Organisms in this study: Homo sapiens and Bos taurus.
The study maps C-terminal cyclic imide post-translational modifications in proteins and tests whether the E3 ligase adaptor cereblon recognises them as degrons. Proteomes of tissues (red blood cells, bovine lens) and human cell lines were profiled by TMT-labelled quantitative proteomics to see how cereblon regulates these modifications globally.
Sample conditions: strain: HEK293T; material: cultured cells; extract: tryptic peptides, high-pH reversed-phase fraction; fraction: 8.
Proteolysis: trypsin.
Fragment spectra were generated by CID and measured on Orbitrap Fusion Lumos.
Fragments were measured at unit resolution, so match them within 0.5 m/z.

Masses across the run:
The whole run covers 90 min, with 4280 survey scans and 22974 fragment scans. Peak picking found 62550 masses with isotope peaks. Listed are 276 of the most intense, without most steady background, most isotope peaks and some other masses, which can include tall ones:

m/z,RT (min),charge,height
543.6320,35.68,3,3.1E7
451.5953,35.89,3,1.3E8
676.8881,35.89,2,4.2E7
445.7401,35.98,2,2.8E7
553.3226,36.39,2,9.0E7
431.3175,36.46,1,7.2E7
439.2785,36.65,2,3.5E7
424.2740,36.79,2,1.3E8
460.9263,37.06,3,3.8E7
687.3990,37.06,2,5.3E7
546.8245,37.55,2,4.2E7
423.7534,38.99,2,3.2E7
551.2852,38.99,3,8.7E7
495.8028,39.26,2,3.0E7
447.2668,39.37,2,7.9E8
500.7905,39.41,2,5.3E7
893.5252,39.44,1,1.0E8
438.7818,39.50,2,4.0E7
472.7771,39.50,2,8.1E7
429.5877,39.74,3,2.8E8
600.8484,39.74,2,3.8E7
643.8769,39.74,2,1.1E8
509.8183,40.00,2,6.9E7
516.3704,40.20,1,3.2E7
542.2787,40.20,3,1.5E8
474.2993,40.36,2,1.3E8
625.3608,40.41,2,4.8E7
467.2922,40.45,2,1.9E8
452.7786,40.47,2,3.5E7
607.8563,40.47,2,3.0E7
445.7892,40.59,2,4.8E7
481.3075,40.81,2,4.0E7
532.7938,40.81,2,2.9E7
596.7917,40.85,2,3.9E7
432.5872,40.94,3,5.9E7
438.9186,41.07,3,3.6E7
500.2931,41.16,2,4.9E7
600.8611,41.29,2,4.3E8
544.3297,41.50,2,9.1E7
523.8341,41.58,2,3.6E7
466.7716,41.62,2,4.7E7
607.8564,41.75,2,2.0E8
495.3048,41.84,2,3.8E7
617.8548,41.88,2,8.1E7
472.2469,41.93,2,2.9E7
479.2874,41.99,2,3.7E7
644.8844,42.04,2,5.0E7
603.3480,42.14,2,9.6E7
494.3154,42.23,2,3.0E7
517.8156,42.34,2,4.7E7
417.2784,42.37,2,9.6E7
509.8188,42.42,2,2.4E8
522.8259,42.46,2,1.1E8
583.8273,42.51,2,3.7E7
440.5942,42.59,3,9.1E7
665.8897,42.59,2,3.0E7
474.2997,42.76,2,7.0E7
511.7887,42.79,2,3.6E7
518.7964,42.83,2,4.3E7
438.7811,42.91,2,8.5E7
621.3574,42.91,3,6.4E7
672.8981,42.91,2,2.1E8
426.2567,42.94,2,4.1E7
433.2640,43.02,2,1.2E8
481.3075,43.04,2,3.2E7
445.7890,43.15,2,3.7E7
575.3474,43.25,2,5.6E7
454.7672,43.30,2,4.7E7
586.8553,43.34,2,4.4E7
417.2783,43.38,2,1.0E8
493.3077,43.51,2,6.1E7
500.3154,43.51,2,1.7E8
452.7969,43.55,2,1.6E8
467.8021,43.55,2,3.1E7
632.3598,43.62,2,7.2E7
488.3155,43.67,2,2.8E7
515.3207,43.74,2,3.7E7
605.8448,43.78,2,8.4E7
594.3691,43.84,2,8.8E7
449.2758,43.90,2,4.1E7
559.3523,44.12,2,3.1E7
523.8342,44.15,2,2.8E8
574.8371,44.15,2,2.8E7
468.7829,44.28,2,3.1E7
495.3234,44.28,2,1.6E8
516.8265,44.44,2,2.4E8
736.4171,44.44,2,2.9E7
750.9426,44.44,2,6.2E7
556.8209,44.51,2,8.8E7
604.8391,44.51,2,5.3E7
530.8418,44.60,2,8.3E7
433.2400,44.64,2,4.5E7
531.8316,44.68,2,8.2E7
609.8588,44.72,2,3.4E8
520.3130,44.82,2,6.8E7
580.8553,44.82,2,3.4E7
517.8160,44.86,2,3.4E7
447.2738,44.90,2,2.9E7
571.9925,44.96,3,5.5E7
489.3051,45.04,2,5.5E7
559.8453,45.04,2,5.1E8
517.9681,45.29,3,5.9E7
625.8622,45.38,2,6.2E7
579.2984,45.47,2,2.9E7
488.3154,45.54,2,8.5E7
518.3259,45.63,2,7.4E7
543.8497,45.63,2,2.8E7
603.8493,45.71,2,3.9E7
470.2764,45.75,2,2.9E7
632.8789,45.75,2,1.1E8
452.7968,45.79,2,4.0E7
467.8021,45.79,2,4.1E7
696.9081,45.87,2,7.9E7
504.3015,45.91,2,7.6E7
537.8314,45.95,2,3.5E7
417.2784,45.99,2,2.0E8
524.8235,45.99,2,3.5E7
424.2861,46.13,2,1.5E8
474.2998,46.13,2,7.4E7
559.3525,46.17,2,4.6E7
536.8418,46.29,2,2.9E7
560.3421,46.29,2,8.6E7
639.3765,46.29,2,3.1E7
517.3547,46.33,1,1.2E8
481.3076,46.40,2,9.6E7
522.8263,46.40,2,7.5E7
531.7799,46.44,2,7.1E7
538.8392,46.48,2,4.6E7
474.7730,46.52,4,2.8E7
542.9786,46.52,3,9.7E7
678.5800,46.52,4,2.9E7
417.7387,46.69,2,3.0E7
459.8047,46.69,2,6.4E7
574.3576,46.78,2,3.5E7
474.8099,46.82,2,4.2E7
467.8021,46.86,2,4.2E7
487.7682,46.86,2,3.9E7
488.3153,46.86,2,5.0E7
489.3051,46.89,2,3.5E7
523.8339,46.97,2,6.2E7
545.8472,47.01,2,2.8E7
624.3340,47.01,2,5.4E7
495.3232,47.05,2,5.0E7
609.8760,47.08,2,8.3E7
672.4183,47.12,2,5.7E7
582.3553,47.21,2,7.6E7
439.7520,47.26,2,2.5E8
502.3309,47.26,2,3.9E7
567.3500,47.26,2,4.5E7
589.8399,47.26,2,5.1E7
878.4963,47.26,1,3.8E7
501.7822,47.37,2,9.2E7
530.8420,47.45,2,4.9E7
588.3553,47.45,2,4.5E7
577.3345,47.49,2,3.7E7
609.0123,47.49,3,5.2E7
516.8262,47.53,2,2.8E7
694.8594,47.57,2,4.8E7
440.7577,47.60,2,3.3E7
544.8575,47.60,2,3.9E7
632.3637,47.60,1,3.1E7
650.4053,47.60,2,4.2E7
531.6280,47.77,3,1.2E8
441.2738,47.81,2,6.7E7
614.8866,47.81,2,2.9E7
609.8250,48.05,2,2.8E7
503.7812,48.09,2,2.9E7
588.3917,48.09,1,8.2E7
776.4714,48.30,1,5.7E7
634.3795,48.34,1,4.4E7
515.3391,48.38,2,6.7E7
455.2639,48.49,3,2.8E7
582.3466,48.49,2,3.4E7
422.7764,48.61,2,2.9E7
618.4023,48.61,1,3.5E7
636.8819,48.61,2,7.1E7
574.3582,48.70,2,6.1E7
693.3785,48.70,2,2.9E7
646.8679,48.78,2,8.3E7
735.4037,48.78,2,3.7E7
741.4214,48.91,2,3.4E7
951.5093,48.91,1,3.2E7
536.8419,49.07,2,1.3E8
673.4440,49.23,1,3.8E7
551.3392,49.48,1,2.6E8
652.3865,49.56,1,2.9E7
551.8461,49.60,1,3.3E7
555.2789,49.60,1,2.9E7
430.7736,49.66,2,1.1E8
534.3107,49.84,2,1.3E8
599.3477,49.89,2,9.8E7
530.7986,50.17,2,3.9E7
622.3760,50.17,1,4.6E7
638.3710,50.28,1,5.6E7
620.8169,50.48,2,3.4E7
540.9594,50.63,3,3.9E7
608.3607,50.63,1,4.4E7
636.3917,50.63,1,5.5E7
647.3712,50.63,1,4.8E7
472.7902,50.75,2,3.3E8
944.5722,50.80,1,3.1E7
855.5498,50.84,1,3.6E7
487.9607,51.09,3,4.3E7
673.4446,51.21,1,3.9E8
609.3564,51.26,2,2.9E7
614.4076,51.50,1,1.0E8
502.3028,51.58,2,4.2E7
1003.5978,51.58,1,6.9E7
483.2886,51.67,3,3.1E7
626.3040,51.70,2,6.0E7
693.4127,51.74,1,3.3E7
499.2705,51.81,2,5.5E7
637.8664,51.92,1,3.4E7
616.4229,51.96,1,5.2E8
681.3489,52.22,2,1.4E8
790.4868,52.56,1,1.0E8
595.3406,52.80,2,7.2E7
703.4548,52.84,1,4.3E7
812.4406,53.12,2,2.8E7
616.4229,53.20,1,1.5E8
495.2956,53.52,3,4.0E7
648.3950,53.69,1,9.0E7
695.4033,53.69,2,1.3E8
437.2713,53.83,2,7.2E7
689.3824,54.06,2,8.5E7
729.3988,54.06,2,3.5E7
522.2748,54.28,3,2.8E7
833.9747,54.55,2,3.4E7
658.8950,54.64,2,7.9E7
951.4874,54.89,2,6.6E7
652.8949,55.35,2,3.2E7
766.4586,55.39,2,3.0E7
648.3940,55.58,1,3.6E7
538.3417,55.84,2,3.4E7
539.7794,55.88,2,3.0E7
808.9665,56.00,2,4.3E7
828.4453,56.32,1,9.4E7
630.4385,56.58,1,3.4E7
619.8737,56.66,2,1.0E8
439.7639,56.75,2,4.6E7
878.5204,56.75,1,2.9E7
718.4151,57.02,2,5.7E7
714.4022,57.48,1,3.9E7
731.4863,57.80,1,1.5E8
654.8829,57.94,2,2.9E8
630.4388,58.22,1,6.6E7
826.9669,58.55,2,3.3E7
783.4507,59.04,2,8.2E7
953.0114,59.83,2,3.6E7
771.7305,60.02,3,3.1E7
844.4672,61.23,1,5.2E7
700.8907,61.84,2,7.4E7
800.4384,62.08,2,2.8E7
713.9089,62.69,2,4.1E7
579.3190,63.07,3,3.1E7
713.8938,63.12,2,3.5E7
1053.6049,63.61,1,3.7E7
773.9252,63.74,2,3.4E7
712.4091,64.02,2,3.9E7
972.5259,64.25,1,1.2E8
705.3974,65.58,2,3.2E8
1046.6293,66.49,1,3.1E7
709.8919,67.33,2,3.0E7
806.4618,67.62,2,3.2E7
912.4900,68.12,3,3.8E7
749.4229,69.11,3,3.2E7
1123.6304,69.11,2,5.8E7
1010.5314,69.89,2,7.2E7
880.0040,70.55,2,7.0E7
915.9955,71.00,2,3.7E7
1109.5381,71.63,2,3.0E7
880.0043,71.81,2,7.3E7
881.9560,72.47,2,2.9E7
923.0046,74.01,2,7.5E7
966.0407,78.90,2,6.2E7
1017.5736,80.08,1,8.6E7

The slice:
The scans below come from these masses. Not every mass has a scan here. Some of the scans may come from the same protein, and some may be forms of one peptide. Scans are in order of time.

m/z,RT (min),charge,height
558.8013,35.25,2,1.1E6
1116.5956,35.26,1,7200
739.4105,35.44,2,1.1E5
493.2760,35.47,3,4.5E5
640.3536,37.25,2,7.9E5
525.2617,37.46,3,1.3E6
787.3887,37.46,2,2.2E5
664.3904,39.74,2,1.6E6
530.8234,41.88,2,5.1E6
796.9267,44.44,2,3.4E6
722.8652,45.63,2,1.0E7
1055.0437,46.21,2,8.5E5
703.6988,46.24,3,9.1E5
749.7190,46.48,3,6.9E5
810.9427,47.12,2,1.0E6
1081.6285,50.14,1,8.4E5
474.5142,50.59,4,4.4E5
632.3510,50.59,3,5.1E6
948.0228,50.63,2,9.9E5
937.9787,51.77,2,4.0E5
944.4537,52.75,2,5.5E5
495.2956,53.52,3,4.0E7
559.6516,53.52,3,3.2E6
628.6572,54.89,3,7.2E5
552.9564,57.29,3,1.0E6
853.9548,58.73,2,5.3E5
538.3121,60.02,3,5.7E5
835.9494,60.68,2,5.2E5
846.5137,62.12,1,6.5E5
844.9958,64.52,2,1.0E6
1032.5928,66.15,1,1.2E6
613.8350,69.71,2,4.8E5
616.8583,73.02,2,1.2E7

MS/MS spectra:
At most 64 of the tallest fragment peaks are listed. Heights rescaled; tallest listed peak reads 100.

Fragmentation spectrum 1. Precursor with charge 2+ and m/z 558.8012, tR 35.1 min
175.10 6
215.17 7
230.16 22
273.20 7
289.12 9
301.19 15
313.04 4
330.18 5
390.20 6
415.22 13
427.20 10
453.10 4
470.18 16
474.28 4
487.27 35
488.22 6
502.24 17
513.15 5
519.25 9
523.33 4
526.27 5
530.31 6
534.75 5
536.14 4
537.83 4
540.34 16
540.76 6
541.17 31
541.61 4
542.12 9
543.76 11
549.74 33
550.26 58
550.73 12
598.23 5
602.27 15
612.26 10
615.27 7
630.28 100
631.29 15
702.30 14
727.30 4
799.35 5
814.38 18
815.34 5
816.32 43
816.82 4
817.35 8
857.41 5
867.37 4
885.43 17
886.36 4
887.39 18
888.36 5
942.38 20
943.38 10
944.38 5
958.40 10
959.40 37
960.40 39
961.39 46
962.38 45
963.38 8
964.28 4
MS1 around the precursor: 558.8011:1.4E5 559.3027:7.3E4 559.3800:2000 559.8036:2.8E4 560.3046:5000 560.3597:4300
Proposed peptide: (+229.16)-ANSQPSAGR, 99%
Protein: Replication protein A 32 kDa subunit (RPA2, P15927)
Peak labels: 175.10 -> y1, 390.20 -> y4, 487.27 -> y5, 615.27 -> y6, 702.30 -> y7, 816.32 -> y8, 301.19 -> b1, 415.22 -> b2, 502.24 -> b3, 630.28 -> b4, 727.30 -> b5, 814.38 -> b6, 885.43 -> b7, 942.38 -> b8, 215.17 -> y2-NH3, 470.18 -> y5-NH3, 598.23 -> y6-NH3, 799.35 -> y8-NH3, 612.26 -> b4-H2O, 867.37 -> b7-H2O, 273.20 -> a1, 474.28 -> a3, 602.27 -> a4, 857.41 -> a7, 549.74 -> precursor-H2O(2+), 488.22 -> y5 iso1, 631.29 -> b4 iso1, 815.34 -> b6 iso1, 886.36 -> b7 iso1, 943.38 -> b8 iso1

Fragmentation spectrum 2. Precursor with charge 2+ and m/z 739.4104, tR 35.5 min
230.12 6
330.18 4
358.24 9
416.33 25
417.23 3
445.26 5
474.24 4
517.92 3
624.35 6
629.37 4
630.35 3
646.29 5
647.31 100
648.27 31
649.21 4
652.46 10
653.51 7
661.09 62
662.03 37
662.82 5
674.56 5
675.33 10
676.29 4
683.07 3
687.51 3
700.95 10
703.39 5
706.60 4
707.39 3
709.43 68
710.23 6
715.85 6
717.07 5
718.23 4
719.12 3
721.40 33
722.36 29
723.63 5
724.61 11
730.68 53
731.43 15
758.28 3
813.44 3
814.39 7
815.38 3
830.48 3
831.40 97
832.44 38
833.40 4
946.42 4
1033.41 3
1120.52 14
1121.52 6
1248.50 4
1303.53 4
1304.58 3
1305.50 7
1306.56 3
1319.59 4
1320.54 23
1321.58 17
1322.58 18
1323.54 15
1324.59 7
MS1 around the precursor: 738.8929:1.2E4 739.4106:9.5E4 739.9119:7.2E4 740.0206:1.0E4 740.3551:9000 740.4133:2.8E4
Proposed peptide: (+229.16)-QSSDK(+229.16)QNGR, 99%
Protein: Protein ARK2N (ARK2N, Q96B23)
Peak labels: 474.24 -> y4, 831.40 -> y5, 416.33 -> y5(2+), 946.42 -> y6, 1033.41 -> y7, 1120.52 -> y8, 358.24 -> b1, 445.26 -> b2, 647.31 -> b4, 1303.53 -> b8, 652.46 -> b8(2+), 813.44 -> y5-H2O, 814.39 -> y5-NH3, 629.37 -> b4-H2O, 330.18 -> a1, 730.68 -> precursor-H2O(2+), 648.27 -> b4 iso1, 815.38 -> y5-NH3 iso1, 832.44 -> y5 iso1, 1121.52 -> y8 iso1, 1304.58 -> b8 iso1

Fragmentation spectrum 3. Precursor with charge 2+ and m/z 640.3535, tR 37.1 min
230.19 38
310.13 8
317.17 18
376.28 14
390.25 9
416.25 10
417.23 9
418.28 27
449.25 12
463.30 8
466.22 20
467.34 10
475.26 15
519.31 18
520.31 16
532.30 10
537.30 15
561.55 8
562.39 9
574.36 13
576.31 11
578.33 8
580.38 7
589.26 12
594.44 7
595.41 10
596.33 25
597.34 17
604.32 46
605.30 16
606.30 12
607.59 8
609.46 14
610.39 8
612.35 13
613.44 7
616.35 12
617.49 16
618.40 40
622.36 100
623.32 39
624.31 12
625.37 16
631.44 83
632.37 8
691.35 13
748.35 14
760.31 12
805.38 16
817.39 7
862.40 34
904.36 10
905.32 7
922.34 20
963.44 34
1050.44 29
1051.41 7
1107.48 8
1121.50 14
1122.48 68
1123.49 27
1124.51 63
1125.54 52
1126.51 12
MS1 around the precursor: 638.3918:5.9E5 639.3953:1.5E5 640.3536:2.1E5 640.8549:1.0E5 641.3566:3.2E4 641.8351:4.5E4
Proposed peptide: (+229.16)-STGGGGNGSK(+229.16), 99%
Protein: DnaJ homolog subfamily C member 2 (DNAJC2, Q99543)
Peak labels: 376.28 -> y1, 463.30 -> y2, 520.31 -> y3, 691.35 -> y5, 748.35 -> y6, 805.38 -> y7, 862.40 -> y8, 963.44 -> y9, 317.17 -> b1, 418.28 -> b2, 475.26 -> b3, 532.30 -> b4, 589.26 -> b5, 760.31 -> b7, 817.39 -> b8, 904.36 -> b9, 616.35 -> y4-H2O, 390.25 -> a2, 631.44 -> precursor-H2O(2+), 905.32 -> b9 iso1

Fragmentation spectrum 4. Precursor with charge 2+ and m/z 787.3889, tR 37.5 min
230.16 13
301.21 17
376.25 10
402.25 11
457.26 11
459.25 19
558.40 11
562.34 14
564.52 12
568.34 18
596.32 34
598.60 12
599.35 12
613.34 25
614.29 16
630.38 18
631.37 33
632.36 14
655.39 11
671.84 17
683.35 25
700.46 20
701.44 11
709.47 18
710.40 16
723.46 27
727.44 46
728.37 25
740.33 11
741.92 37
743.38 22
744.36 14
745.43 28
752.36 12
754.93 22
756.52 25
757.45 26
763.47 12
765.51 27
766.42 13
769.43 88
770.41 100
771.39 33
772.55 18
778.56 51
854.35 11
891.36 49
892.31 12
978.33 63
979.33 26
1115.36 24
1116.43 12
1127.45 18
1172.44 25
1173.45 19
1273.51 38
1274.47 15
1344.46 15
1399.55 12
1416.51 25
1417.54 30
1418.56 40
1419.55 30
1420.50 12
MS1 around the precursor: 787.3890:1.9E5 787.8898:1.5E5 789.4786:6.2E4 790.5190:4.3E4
Proposed peptide: (+229.16)-ATGHSGGGC(+57.02)ISQGR, 99%
Protein: Ketosamine-3-kinase (FN3KRP, Q9HA64)
Peak labels: 891.36 -> y9, 978.33 -> y10, 1115.36 -> y11, 558.40 -> y11(2+), 1172.44 -> y12, 1273.51 -> y13, 301.21 -> b1, 402.25 -> b2, 459.25 -> b3, 596.32 -> b4, 683.35 -> b5, 740.33 -> b6, 854.35 -> b8, 1127.45 -> b10, 671.84 -> b12(2+), 1399.55 -> b13, 700.46 -> b13(2+), 568.34 -> a4, 655.39 -> a5, 778.56 -> precursor-H2O(2+), 892.31 -> y9 iso1, 979.33 -> y10 iso1, 1116.43 -> y11 iso1, 1173.45 -> y12 iso1, 1274.47 -> y13 iso1

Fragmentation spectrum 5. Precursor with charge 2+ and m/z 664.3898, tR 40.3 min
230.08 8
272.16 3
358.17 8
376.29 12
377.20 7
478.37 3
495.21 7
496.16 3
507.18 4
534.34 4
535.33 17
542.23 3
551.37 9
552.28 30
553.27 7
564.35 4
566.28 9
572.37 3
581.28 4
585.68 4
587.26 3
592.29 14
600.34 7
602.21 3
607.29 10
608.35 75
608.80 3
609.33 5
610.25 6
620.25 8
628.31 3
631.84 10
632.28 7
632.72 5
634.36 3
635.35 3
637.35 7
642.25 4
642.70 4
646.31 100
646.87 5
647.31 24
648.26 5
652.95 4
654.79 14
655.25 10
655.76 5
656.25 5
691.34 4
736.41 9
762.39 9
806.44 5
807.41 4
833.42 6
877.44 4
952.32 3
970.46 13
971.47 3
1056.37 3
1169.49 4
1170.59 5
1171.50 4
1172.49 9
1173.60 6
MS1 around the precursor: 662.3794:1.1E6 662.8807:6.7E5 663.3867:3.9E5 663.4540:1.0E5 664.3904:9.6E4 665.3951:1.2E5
Proposed peptide: (+229.16)-QHAAVSEK(+229.16), 99%
Protein: Sister chromatid cohesion protein PDS5 homolog B (PDS5B, Q9NTI5)
Peak labels: 376.29 -> y1, 592.29 -> y3, 691.34 -> y4, 762.39 -> y5, 833.42 -> y6, 970.46 -> y7, 495.21 -> b2, 566.28 -> b3, 637.35 -> b4, 736.41 -> b5, 620.25 -> b4-NH3, 806.44 -> b6-NH3, 655.25 -> precursor-H2O(2+), 971.47 -> y7 iso1

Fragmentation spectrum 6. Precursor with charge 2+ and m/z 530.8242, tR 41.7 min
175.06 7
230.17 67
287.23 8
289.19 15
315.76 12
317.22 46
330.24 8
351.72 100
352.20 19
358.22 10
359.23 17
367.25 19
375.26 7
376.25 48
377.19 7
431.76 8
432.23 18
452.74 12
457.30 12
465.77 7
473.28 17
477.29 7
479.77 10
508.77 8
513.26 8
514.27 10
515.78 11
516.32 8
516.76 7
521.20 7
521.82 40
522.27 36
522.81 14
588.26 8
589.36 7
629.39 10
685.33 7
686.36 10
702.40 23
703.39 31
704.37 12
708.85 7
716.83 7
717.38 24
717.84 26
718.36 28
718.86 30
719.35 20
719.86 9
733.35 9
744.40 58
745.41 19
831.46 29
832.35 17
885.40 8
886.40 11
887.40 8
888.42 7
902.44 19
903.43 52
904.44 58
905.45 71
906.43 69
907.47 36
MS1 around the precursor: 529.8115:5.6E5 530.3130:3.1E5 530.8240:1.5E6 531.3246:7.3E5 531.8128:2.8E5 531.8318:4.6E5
Proposed peptide: (+229.16)-SGVRGLSR, 95%
Protein: Succinate dehydrogenase [ubiquinone] flavoprotein subunit, mitochondrial (SDHA, P31040)
Peak labels: 175.06 -> y1, 375.26 -> y3, 432.23 -> y4, 588.26 -> y5, 744.40 -> y7, 317.22 -> b1, 473.28 -> b3, 629.39 -> b4, 686.36 -> b5, 886.40 -> b7, 358.22 -> y3-NH3, 289.19 -> a1, 521.82 -> precursor-H2O(2+), 745.41 -> y7 iso1, 887.40 -> b7 iso1

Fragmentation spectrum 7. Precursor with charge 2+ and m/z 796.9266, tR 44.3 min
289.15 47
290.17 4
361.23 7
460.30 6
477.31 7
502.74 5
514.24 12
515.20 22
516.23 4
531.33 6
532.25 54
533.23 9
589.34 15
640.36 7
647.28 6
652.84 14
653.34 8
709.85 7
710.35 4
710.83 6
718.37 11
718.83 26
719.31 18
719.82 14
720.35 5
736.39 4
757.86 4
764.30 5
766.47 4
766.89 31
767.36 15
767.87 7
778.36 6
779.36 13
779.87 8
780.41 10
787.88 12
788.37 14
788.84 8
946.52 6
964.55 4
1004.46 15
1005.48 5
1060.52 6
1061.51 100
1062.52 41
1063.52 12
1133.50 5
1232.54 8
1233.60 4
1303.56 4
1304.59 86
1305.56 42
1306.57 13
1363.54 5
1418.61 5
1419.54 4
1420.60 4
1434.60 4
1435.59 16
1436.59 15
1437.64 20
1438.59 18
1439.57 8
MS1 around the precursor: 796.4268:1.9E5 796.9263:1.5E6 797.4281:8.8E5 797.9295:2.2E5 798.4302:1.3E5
Proposed peptide: (+229.16)-MVEK(+229.16)DQDGGR, 99%
Protein: Small ribosomal subunit protein eS19 (RPS19, P39019)
Peak labels: 289.15 -> y3, 532.25 -> y5, 647.28 -> y6, 1004.46 -> y7, 502.74 -> y7(2+), 1133.50 -> y8, 1232.54 -> y9, 361.23 -> b1, 460.30 -> b2, 589.34 -> b3, 946.52 -> b4, 1061.51 -> b5, 1304.59 -> b7, 652.84 -> b7(2+), 1418.61 -> b9, 709.85 -> b9(2+), 514.24 -> y5-H2O, 515.20 -> y5-NH3, 787.88 -> precursor-H2O(2+), 516.23 -> y5-NH3 iso1, 533.23 -> y5 iso1, 1005.48 -> y7 iso1, 1062.52 -> b5 iso1, 1233.60 -> y9 iso1, 1305.56 -> b7 iso1, 1419.54 -> b9 iso1

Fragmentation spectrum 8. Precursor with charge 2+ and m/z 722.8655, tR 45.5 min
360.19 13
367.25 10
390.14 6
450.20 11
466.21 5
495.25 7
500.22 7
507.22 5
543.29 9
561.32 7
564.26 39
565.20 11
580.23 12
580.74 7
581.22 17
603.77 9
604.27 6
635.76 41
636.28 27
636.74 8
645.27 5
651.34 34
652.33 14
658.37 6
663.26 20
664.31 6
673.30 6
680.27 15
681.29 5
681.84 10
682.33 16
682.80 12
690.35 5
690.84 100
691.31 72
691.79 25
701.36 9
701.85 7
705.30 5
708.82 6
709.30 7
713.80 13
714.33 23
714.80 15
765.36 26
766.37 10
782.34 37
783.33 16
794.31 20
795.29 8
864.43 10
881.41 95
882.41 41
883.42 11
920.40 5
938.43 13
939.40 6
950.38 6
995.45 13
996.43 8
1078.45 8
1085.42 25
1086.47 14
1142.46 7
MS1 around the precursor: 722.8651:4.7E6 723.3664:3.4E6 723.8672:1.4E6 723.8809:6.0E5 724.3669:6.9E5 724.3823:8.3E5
Proposed peptide: no confident match

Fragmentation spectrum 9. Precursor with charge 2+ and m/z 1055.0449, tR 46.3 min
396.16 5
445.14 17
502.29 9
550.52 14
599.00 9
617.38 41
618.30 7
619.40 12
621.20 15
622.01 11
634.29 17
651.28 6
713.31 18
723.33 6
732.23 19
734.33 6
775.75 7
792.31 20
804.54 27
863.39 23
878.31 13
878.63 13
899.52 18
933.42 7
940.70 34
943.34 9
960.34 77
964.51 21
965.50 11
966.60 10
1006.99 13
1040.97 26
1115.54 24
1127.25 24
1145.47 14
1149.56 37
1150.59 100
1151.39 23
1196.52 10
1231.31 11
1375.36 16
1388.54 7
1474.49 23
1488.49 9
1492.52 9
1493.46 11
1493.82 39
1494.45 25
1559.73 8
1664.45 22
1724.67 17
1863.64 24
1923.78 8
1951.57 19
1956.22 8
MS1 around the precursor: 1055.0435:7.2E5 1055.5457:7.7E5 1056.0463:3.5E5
Proposed peptide: (+229.16)-TNGDSQQPSSSGLASSK(+229.16), 99%
Protein: Nuclear pore complex protein Nup50 (NUP50, Q9UKX7)
Peak labels: 621.20 -> y4, 734.33 -> y5, 878.31 -> y7, 1149.56 -> y10, 804.54 -> y14(2+), 445.14 -> b2, 502.29 -> b3, 617.38 -> b4, 960.34 -> b7, 1488.49 -> b13, 1559.73 -> b14, 1388.54 -> y12-NH3, 943.34 -> b7-NH3, 618.30 -> b4 iso1

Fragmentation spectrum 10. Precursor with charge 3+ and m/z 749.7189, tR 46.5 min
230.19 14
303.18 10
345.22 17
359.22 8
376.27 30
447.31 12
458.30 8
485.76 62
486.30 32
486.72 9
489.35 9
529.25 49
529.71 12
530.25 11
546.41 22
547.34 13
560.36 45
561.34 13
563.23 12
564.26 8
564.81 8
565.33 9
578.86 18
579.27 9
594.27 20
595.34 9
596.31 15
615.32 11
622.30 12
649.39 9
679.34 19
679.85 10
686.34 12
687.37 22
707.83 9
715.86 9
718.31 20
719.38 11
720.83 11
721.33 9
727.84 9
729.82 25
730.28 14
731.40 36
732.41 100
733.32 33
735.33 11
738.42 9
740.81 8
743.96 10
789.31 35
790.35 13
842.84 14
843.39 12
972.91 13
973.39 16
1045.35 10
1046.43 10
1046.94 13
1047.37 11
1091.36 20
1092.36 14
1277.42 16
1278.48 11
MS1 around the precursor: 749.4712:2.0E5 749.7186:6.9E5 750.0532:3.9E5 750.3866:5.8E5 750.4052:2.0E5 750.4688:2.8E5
Proposed peptide: (+229.16)-K(+229.16)GNPDSVSNTPEMEQR, 99%
Protein: Nuclear valosin-containing protein-like (NVL, O15381)
Peak labels: 303.18 -> y2, 563.23 -> y4, 789.31 -> y6, 1091.36 -> y9, 546.41 -> y9(2+), 1277.42 -> y11, 485.76 -> b5(2+), 529.25 -> b6(2+), 578.86 -> b7(2+), 622.30 -> b8(2+), 679.34 -> b9(2+), 729.82 -> b10(2+), 842.84 -> b12(2+), 973.39 -> b14(2+), 720.83 -> b10-H2O(2+), 743.96 -> precursor-H2O(3+), 790.35 -> y6 iso1, 1092.36 -> y9 iso1, 1278.48 -> y11 iso1

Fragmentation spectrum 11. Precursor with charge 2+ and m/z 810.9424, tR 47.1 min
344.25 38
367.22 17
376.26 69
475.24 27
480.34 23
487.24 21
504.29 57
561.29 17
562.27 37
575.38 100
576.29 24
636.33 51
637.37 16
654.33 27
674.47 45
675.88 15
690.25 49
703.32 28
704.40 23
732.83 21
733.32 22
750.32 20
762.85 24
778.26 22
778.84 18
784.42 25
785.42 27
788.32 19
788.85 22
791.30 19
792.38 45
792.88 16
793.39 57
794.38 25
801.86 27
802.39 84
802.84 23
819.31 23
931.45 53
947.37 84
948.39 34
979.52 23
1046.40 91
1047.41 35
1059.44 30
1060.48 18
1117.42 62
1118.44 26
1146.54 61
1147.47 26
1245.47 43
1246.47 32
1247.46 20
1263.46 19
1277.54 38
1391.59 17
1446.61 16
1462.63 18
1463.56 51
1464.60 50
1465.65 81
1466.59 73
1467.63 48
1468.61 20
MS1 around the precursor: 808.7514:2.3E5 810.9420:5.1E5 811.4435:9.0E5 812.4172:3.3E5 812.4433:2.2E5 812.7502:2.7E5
Proposed peptide: (+229.16)-NMSQEQVAQK(+229.16), 99%
Protein: Nondiscriminating glutamyl-tRNA synthetase EARS2, mitochondrial (EARS2, Q5JPH6)
Peak labels: 376.26 -> y1, 504.29 -> y2, 575.38 -> y3, 674.47 -> y4, 802.39 -> y5, 931.45 -> y6, 1059.44 -> y7, 1146.54 -> y8, 1277.54 -> y9, 344.25 -> b1, 475.24 -> b2, 562.27 -> b3, 690.25 -> b4, 819.31 -> b5, 947.37 -> b6, 1046.40 -> b7, 1117.42 -> b8, 1245.47 -> b9, 487.24 -> y2-NH3, 784.42 -> y5-H2O, 785.42 -> y5-NH3, 791.30 -> a5, 801.86 -> precursor-H2O(2+), 576.29 -> y3 iso1, 948.39 -> b6 iso1, 1047.41 -> b7 iso1, 1060.48 -> y7 iso1, 1118.44 -> b8 iso1, 1147.47 -> y8 iso1, 1246.47 -> b9 iso1

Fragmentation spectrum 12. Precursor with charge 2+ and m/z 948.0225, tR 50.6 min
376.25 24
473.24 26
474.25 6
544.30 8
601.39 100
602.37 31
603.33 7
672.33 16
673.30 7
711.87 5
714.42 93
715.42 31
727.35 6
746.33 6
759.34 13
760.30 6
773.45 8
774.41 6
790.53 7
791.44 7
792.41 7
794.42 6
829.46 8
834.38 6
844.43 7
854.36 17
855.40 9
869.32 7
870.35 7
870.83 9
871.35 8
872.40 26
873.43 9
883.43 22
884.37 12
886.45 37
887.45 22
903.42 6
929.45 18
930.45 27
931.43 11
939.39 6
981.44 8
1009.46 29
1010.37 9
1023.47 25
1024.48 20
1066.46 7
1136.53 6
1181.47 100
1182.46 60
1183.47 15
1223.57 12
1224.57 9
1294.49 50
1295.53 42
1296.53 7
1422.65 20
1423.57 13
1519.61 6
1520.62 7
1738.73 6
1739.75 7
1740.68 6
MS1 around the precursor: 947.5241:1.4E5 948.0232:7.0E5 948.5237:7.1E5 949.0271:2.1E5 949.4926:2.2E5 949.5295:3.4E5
Proposed peptide: (+229.16)-QDAQSLHGDIPQK(+229.16), 99%
Protein: Nucleolar RNA helicase 2 (DDX21, Q9NR30)
Peak labels: 376.25 -> y1, 601.39 -> y3, 714.42 -> y4, 829.46 -> y5, 886.45 -> y6, 1023.47 -> y7, 1136.53 -> y8, 1223.57 -> y9, 1422.65 -> y11, 711.87 -> y11(2+), 473.24 -> b2, 544.30 -> b3, 672.33 -> b4, 759.34 -> b5, 872.40 -> b6, 1009.46 -> b7, 1066.46 -> b8, 1181.47 -> b9, 1294.49 -> b10, 854.36 -> b6-H2O, 844.43 -> a6, 981.44 -> a7, 474.25 -> b2 iso1, 602.37 -> y3 iso1, 673.30 -> b4 iso1, 715.42 -> y4 iso1, 760.30 -> b5 iso1, 873.43 -> b6 iso1, 887.45 -> y6 iso1, 1010.37 -> b7 iso1, 1024.48 -> y7 iso1, 1182.46 -> b9 iso1, 1224.57 -> y9 iso1, 1295.53 -> b10 iso1, 1423.57 -> y11 iso1

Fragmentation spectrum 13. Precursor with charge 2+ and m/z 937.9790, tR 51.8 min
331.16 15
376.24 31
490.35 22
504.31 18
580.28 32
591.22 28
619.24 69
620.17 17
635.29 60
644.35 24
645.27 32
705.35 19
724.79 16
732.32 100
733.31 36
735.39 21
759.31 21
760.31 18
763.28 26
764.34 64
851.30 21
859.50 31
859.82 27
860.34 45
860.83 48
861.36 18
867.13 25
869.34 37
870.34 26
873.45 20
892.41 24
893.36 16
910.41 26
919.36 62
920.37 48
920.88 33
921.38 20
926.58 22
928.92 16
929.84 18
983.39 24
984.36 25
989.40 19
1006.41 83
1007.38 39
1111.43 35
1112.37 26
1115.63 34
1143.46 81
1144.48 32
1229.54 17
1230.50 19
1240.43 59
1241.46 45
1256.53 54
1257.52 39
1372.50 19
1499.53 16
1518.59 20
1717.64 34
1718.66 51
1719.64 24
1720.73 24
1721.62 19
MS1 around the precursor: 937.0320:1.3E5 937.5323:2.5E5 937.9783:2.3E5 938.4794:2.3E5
Proposed peptide: (+229.16)-MEELHNQEMQK(+229.16), 99%
Protein: Splicing factor, proline- and glutamine-rich (SFPQ, P23246)
Peak labels: 376.24 -> y1, 504.31 -> y2, 635.29 -> y3, 764.34 -> y4, 892.41 -> y5, 1006.41 -> y6, 1143.46 -> y7, 1256.53 -> y8, 490.35 -> b2, 619.24 -> b3, 732.32 -> b4, 869.34 -> b5, 983.39 -> b6, 1111.43 -> b7, 1240.43 -> b8, 1499.53 -> b10, 989.40 -> y6-NH3, 851.30 -> b5-H2O, 591.22 -> a3, 928.92 -> precursor-H2O(2+), 929.84 -> precursor-NH3(2+), 620.17 -> b3 iso1, 733.31 -> b4 iso1, 870.34 -> b5 iso1, 893.36 -> y5 iso1, 1007.38 -> y6 iso1, 1112.37 -> b7 iso1, 1144.48 -> y7 iso1, 1241.46 -> b8 iso1, 1257.52 -> y8 iso1

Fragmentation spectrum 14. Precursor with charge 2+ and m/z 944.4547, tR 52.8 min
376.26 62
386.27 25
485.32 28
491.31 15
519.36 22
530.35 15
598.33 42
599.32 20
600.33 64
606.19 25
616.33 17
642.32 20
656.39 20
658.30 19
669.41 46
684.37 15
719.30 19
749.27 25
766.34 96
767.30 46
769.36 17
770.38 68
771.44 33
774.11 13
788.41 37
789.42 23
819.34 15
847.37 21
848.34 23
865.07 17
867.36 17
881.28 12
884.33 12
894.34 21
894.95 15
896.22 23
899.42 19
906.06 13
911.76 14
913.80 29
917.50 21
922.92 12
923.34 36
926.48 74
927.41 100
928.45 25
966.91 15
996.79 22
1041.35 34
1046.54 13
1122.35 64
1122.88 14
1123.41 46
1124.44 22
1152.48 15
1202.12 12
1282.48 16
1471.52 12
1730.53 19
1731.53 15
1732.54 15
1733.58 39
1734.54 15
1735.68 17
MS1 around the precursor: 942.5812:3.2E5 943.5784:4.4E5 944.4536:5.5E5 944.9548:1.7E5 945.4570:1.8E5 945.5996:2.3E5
Proposed peptide: (+229.16)-GMTSLQC(+57.02)DC(+57.02)TEK(+229.16), 99%
Protein: DCN1-like protein 5 (DCUN1D5, Q9BTE7)
Peak labels: 376.26 -> y1, 766.34 -> y4, 881.28 -> y5, 1041.35 -> y6, 519.36 -> b3, 719.30 -> b5, 847.37 -> b6, 1122.35 -> b8, 749.27 -> y4-NH3, 1152.48 -> y7-NH3, 491.31 -> a3, 819.34 -> a6, 606.19 -> b4 or y3, 1282.48 -> y8 or b9, 767.30 -> y4 iso1

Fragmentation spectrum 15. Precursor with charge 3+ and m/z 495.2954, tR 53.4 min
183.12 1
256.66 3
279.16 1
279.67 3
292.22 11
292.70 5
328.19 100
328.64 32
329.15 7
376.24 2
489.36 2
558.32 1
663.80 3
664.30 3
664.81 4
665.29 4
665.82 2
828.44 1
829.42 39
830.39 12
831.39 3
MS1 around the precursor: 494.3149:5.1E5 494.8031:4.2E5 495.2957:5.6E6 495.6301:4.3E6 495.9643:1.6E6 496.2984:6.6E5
Proposed peptide: not identified

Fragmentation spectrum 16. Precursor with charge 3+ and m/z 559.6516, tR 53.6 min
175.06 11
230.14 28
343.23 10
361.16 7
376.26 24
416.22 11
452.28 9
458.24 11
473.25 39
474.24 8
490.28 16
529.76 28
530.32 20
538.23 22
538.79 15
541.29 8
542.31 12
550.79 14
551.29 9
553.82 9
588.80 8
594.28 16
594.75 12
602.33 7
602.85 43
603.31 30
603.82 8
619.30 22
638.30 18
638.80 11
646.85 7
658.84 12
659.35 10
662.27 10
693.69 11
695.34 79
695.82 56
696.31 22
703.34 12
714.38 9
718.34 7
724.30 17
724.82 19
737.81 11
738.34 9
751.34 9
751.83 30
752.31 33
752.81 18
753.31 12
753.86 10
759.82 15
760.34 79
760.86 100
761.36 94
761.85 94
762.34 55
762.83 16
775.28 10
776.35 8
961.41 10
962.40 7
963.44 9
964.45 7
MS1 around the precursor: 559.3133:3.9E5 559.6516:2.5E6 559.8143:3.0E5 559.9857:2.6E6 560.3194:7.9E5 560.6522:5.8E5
Proposed peptide: (+229.16)-MEEVK(+229.16)EANIR, 99%
Protein: Poly [ADP-ribose] polymerase 1 (PARP1, P09874)
Peak labels: 175.06 -> y1, 473.25 -> y4, 602.33 -> y5, 658.84 -> y9(2+), 361.16 -> b1, 490.28 -> b2, 619.30 -> b3, 718.34 -> b4, 538.23 -> b5(2+), 602.85 -> b6(2+), 638.30 -> b7(2+), 695.34 -> b8(2+), 752.31 -> b9(2+), 553.82 -> precursor-H2O(3+), 474.24 -> y4 iso1

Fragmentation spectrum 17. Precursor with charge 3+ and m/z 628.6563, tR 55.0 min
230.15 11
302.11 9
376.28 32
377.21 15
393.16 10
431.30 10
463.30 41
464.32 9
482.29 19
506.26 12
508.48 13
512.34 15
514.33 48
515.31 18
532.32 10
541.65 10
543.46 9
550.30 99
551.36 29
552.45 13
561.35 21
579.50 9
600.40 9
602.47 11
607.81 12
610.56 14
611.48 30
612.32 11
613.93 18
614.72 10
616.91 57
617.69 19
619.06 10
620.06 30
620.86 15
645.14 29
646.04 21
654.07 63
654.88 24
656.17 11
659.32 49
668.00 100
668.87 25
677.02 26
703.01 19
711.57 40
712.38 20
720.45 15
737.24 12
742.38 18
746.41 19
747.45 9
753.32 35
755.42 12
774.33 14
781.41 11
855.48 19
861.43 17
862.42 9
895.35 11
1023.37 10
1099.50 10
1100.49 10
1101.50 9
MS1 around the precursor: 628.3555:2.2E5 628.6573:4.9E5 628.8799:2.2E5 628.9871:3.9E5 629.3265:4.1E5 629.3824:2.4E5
Proposed peptide: (+229.16)-YIC(+57.02)DNQDT(-18.01)ISSK(+229.16), 40%; alternatively (+229.16)-YIC(+57.02)DNQD(-18.01)TISSK(+229.16), 30%; alternatively (+229.16)-YIC(+57.02)DNQDTIS(-18.01)SK(+229.16), 15%; alternatively something unlisted, 15%
Protein: Albumin (ALB, P02769, Bos taurus)
Peak labels (top candidate): 376.28 -> y1, 463.30 -> y2, 550.30 -> y3, 861.43 -> y6, 431.30 -> y6(2+), 393.16 -> b1, 506.26 -> b2, 781.41 -> b4, 895.35 -> b5, 1023.37 -> b6, 512.34 -> b6(2+), 611.48 -> b8(2+), 668.00 -> b9(2+), 711.57 -> b10(2+), 532.32 -> y3-H2O, 602.47 -> b8-H2O(2+), 746.41 -> y5 or y11(2+), 464.32 -> y2 iso1, 551.36 -> y3 iso1, 862.42 -> y6 iso1

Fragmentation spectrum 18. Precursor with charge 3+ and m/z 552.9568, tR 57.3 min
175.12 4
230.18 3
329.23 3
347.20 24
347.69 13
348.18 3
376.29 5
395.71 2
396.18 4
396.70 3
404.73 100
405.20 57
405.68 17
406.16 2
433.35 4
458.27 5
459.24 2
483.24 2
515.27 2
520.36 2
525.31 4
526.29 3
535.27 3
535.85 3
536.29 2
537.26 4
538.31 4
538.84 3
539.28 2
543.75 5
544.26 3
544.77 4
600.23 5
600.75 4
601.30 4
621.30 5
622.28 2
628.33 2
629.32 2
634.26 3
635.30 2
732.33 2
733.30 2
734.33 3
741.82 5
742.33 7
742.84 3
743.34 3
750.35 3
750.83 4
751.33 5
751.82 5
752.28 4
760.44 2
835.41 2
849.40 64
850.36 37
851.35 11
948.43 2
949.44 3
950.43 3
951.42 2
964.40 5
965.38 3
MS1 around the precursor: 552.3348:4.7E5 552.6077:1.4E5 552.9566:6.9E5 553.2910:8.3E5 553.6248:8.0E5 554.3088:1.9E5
Proposed peptide: (+229.16)-VEYLDDRNTFR, 99%
Protein: Cellular tumor antigen p53 (TP53, P04637)
Peak labels: 175.12 -> y1, 537.26 -> y4, 347.20 -> y5(2+), 404.73 -> y6(2+), 600.23 -> y9(2+), 329.23 -> b1, 458.27 -> b2, 621.30 -> b3, 734.33 -> b4, 849.40 -> b5, 964.40 -> b6, 741.82 -> b10(2+), 459.24 -> b2 iso1, 622.28 -> b3 iso1, 850.36 -> b5 iso1, 965.38 -> b6 iso1

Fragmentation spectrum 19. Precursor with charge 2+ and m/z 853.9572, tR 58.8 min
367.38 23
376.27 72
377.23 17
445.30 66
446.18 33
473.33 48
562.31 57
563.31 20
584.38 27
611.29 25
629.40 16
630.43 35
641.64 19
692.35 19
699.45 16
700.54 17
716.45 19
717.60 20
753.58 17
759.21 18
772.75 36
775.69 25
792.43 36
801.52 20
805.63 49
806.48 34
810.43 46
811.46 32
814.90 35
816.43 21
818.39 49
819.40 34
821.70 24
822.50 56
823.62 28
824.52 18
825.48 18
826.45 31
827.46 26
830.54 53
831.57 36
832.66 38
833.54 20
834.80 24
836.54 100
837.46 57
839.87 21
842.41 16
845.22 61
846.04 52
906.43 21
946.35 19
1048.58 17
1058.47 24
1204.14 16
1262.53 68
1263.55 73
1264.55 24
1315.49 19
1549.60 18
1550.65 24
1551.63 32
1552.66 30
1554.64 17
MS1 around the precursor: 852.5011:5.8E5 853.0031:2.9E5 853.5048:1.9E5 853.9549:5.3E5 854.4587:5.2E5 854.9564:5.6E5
Proposed peptide: (+229.16)-YANNLTQLDNGVR, 85%; alternatively something unlisted, 15%
Protein: Ubiquitin carboxyl-terminal hydrolase 13 (USP13, Q92995)
Peak labels: 445.30 -> y4, 801.52 -> y7, 692.35 -> b4, 805.63 -> b5, 906.43 -> b6, 1262.53 -> b9, 845.22 -> precursor-H2O(2+)

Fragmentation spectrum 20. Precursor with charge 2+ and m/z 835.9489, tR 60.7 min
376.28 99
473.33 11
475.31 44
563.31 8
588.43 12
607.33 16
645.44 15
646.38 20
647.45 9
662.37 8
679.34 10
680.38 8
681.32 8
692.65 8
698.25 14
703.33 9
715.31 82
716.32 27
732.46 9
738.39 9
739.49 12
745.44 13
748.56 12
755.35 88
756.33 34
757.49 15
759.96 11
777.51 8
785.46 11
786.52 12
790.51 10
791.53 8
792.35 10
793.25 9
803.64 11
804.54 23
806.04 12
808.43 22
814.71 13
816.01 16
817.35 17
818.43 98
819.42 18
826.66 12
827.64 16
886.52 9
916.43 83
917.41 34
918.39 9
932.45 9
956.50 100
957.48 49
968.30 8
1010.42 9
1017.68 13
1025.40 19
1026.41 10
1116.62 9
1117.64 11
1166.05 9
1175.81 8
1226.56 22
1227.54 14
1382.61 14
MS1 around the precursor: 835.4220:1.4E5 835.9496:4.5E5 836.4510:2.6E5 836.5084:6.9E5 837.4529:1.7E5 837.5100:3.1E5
Proposed peptide: not identified

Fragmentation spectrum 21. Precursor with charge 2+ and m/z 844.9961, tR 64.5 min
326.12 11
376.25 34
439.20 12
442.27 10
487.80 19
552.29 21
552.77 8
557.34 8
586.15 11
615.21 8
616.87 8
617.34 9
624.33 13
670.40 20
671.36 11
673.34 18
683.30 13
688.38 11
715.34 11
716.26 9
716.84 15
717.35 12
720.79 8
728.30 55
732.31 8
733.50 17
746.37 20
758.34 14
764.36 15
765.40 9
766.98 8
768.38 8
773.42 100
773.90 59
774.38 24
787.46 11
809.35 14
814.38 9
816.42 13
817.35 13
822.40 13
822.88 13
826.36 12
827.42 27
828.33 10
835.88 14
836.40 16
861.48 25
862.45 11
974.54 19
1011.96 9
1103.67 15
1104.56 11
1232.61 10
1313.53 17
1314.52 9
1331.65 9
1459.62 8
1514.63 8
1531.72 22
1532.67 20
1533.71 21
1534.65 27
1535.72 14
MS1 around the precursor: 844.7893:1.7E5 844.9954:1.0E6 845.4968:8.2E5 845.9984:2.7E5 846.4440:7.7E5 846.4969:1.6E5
Proposed peptide: unidentified

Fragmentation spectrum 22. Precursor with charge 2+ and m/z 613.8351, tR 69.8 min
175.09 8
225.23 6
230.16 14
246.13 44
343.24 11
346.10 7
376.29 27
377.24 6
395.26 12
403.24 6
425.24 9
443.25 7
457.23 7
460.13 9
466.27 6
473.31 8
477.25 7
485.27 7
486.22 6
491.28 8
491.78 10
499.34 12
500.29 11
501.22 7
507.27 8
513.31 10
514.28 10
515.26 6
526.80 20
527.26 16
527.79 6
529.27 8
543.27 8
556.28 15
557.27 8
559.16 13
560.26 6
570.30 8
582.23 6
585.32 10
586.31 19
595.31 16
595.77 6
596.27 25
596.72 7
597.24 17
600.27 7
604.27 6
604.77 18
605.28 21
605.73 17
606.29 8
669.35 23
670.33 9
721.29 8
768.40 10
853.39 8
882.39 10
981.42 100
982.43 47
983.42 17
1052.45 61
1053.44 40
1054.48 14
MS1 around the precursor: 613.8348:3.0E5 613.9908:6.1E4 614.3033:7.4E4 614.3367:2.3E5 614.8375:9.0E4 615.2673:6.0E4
Proposed peptide: no peptide assigned

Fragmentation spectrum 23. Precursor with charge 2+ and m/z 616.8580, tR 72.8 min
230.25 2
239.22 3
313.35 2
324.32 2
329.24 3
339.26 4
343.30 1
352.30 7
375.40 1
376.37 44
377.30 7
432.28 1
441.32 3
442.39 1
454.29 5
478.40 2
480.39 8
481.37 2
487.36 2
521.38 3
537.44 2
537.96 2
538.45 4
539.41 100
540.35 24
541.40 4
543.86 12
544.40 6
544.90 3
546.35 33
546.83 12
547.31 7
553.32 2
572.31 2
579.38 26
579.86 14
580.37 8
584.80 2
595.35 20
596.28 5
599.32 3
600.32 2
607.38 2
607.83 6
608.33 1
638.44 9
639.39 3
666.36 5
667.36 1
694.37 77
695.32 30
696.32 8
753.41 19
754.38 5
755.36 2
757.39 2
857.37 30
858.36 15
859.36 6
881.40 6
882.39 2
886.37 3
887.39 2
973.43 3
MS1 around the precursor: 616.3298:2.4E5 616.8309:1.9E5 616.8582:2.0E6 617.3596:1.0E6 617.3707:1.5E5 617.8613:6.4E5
Proposed peptide: no confident match

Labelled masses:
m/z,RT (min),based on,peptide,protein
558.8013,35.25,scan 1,(+229.16)-ANSQPSAGR,RPA2
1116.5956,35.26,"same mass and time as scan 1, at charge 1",(+229.16)-ANSQPSAGR,RPA2
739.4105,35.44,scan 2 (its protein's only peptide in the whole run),(+229.16)-QSSDK(+229.16)QNGR,ARK2N (rests on one peptide)
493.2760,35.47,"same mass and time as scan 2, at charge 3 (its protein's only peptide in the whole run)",(+229.16)-QSSDK(+229.16)QNGR,ARK2N (rests on one peptide)
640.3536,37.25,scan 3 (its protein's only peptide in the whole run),(+229.16)-STGGGGNGSK(+229.16),DNAJC2 (rests on one peptide)
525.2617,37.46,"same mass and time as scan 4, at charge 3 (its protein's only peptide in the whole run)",(+229.16)-ATGHSGGGC(+57.02)ISQGR,FN3KRP (rests on one peptide)
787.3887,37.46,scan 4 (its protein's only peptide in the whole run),(+229.16)-ATGHSGGGC(+57.02)ISQGR,FN3KRP (rests on one peptide)
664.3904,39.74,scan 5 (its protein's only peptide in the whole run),(+229.16)-QHAAVSEK(+229.16),PDS5B (rests on one peptide)
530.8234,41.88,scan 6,(+229.16)-SGVRGLSR,SDHA
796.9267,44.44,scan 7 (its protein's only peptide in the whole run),(+229.16)-MVEK(+229.16)DQDGGR,RPS19 (rests on one peptide)
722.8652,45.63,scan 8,no label,-
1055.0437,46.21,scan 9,(+229.16)-TNGDSQQPSSSGLASSK(+229.16),NUP50
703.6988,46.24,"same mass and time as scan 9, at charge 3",(+229.16)-TNGDSQQPSSSGLASSK(+229.16),NUP50
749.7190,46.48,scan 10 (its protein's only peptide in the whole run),(+229.16)-K(+229.16)GNPDSVSNTPEMEQR,NVL (rests on one peptide)
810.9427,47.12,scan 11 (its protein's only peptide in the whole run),(+229.16)-NMSQEQVAQK(+229.16),EARS2 (rests on one peptide)
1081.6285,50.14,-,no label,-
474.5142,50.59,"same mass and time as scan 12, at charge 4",(+229.16)-QDAQSLHGDIPQK(+229.16),DDX21
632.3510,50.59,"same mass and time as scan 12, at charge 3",(+229.16)-QDAQSLHGDIPQK(+229.16),DDX21
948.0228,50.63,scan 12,(+229.16)-QDAQSLHGDIPQK(+229.16),DDX21
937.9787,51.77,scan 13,(+229.16)-MEELHNQEMQK(+229.16),SFPQ
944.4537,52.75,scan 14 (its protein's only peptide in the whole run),(+229.16)-GMTSLQC(+57.02)DC(+57.02)TEK(+229.16),DCUN1D5 (rests on one peptide)
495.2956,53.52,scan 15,no label,-
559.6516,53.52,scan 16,(+229.16)-MEEVK(+229.16)EANIR,PARP1
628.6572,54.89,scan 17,(+229.16)-YIC(+57.02)DNQDT(-18.01)ISSK(+229.16) (site uncertain),ALB
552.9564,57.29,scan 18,(+229.16)-VEYLDDRNTFR,TP53
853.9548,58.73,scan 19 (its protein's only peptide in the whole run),(+229.16)-YANNLTQLDNGVR,USP13 (rests on one peptide)
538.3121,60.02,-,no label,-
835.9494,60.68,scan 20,no label,-
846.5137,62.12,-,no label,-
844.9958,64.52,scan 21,no label,-
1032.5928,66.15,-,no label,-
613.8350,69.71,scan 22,no label,-
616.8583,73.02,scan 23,no label,-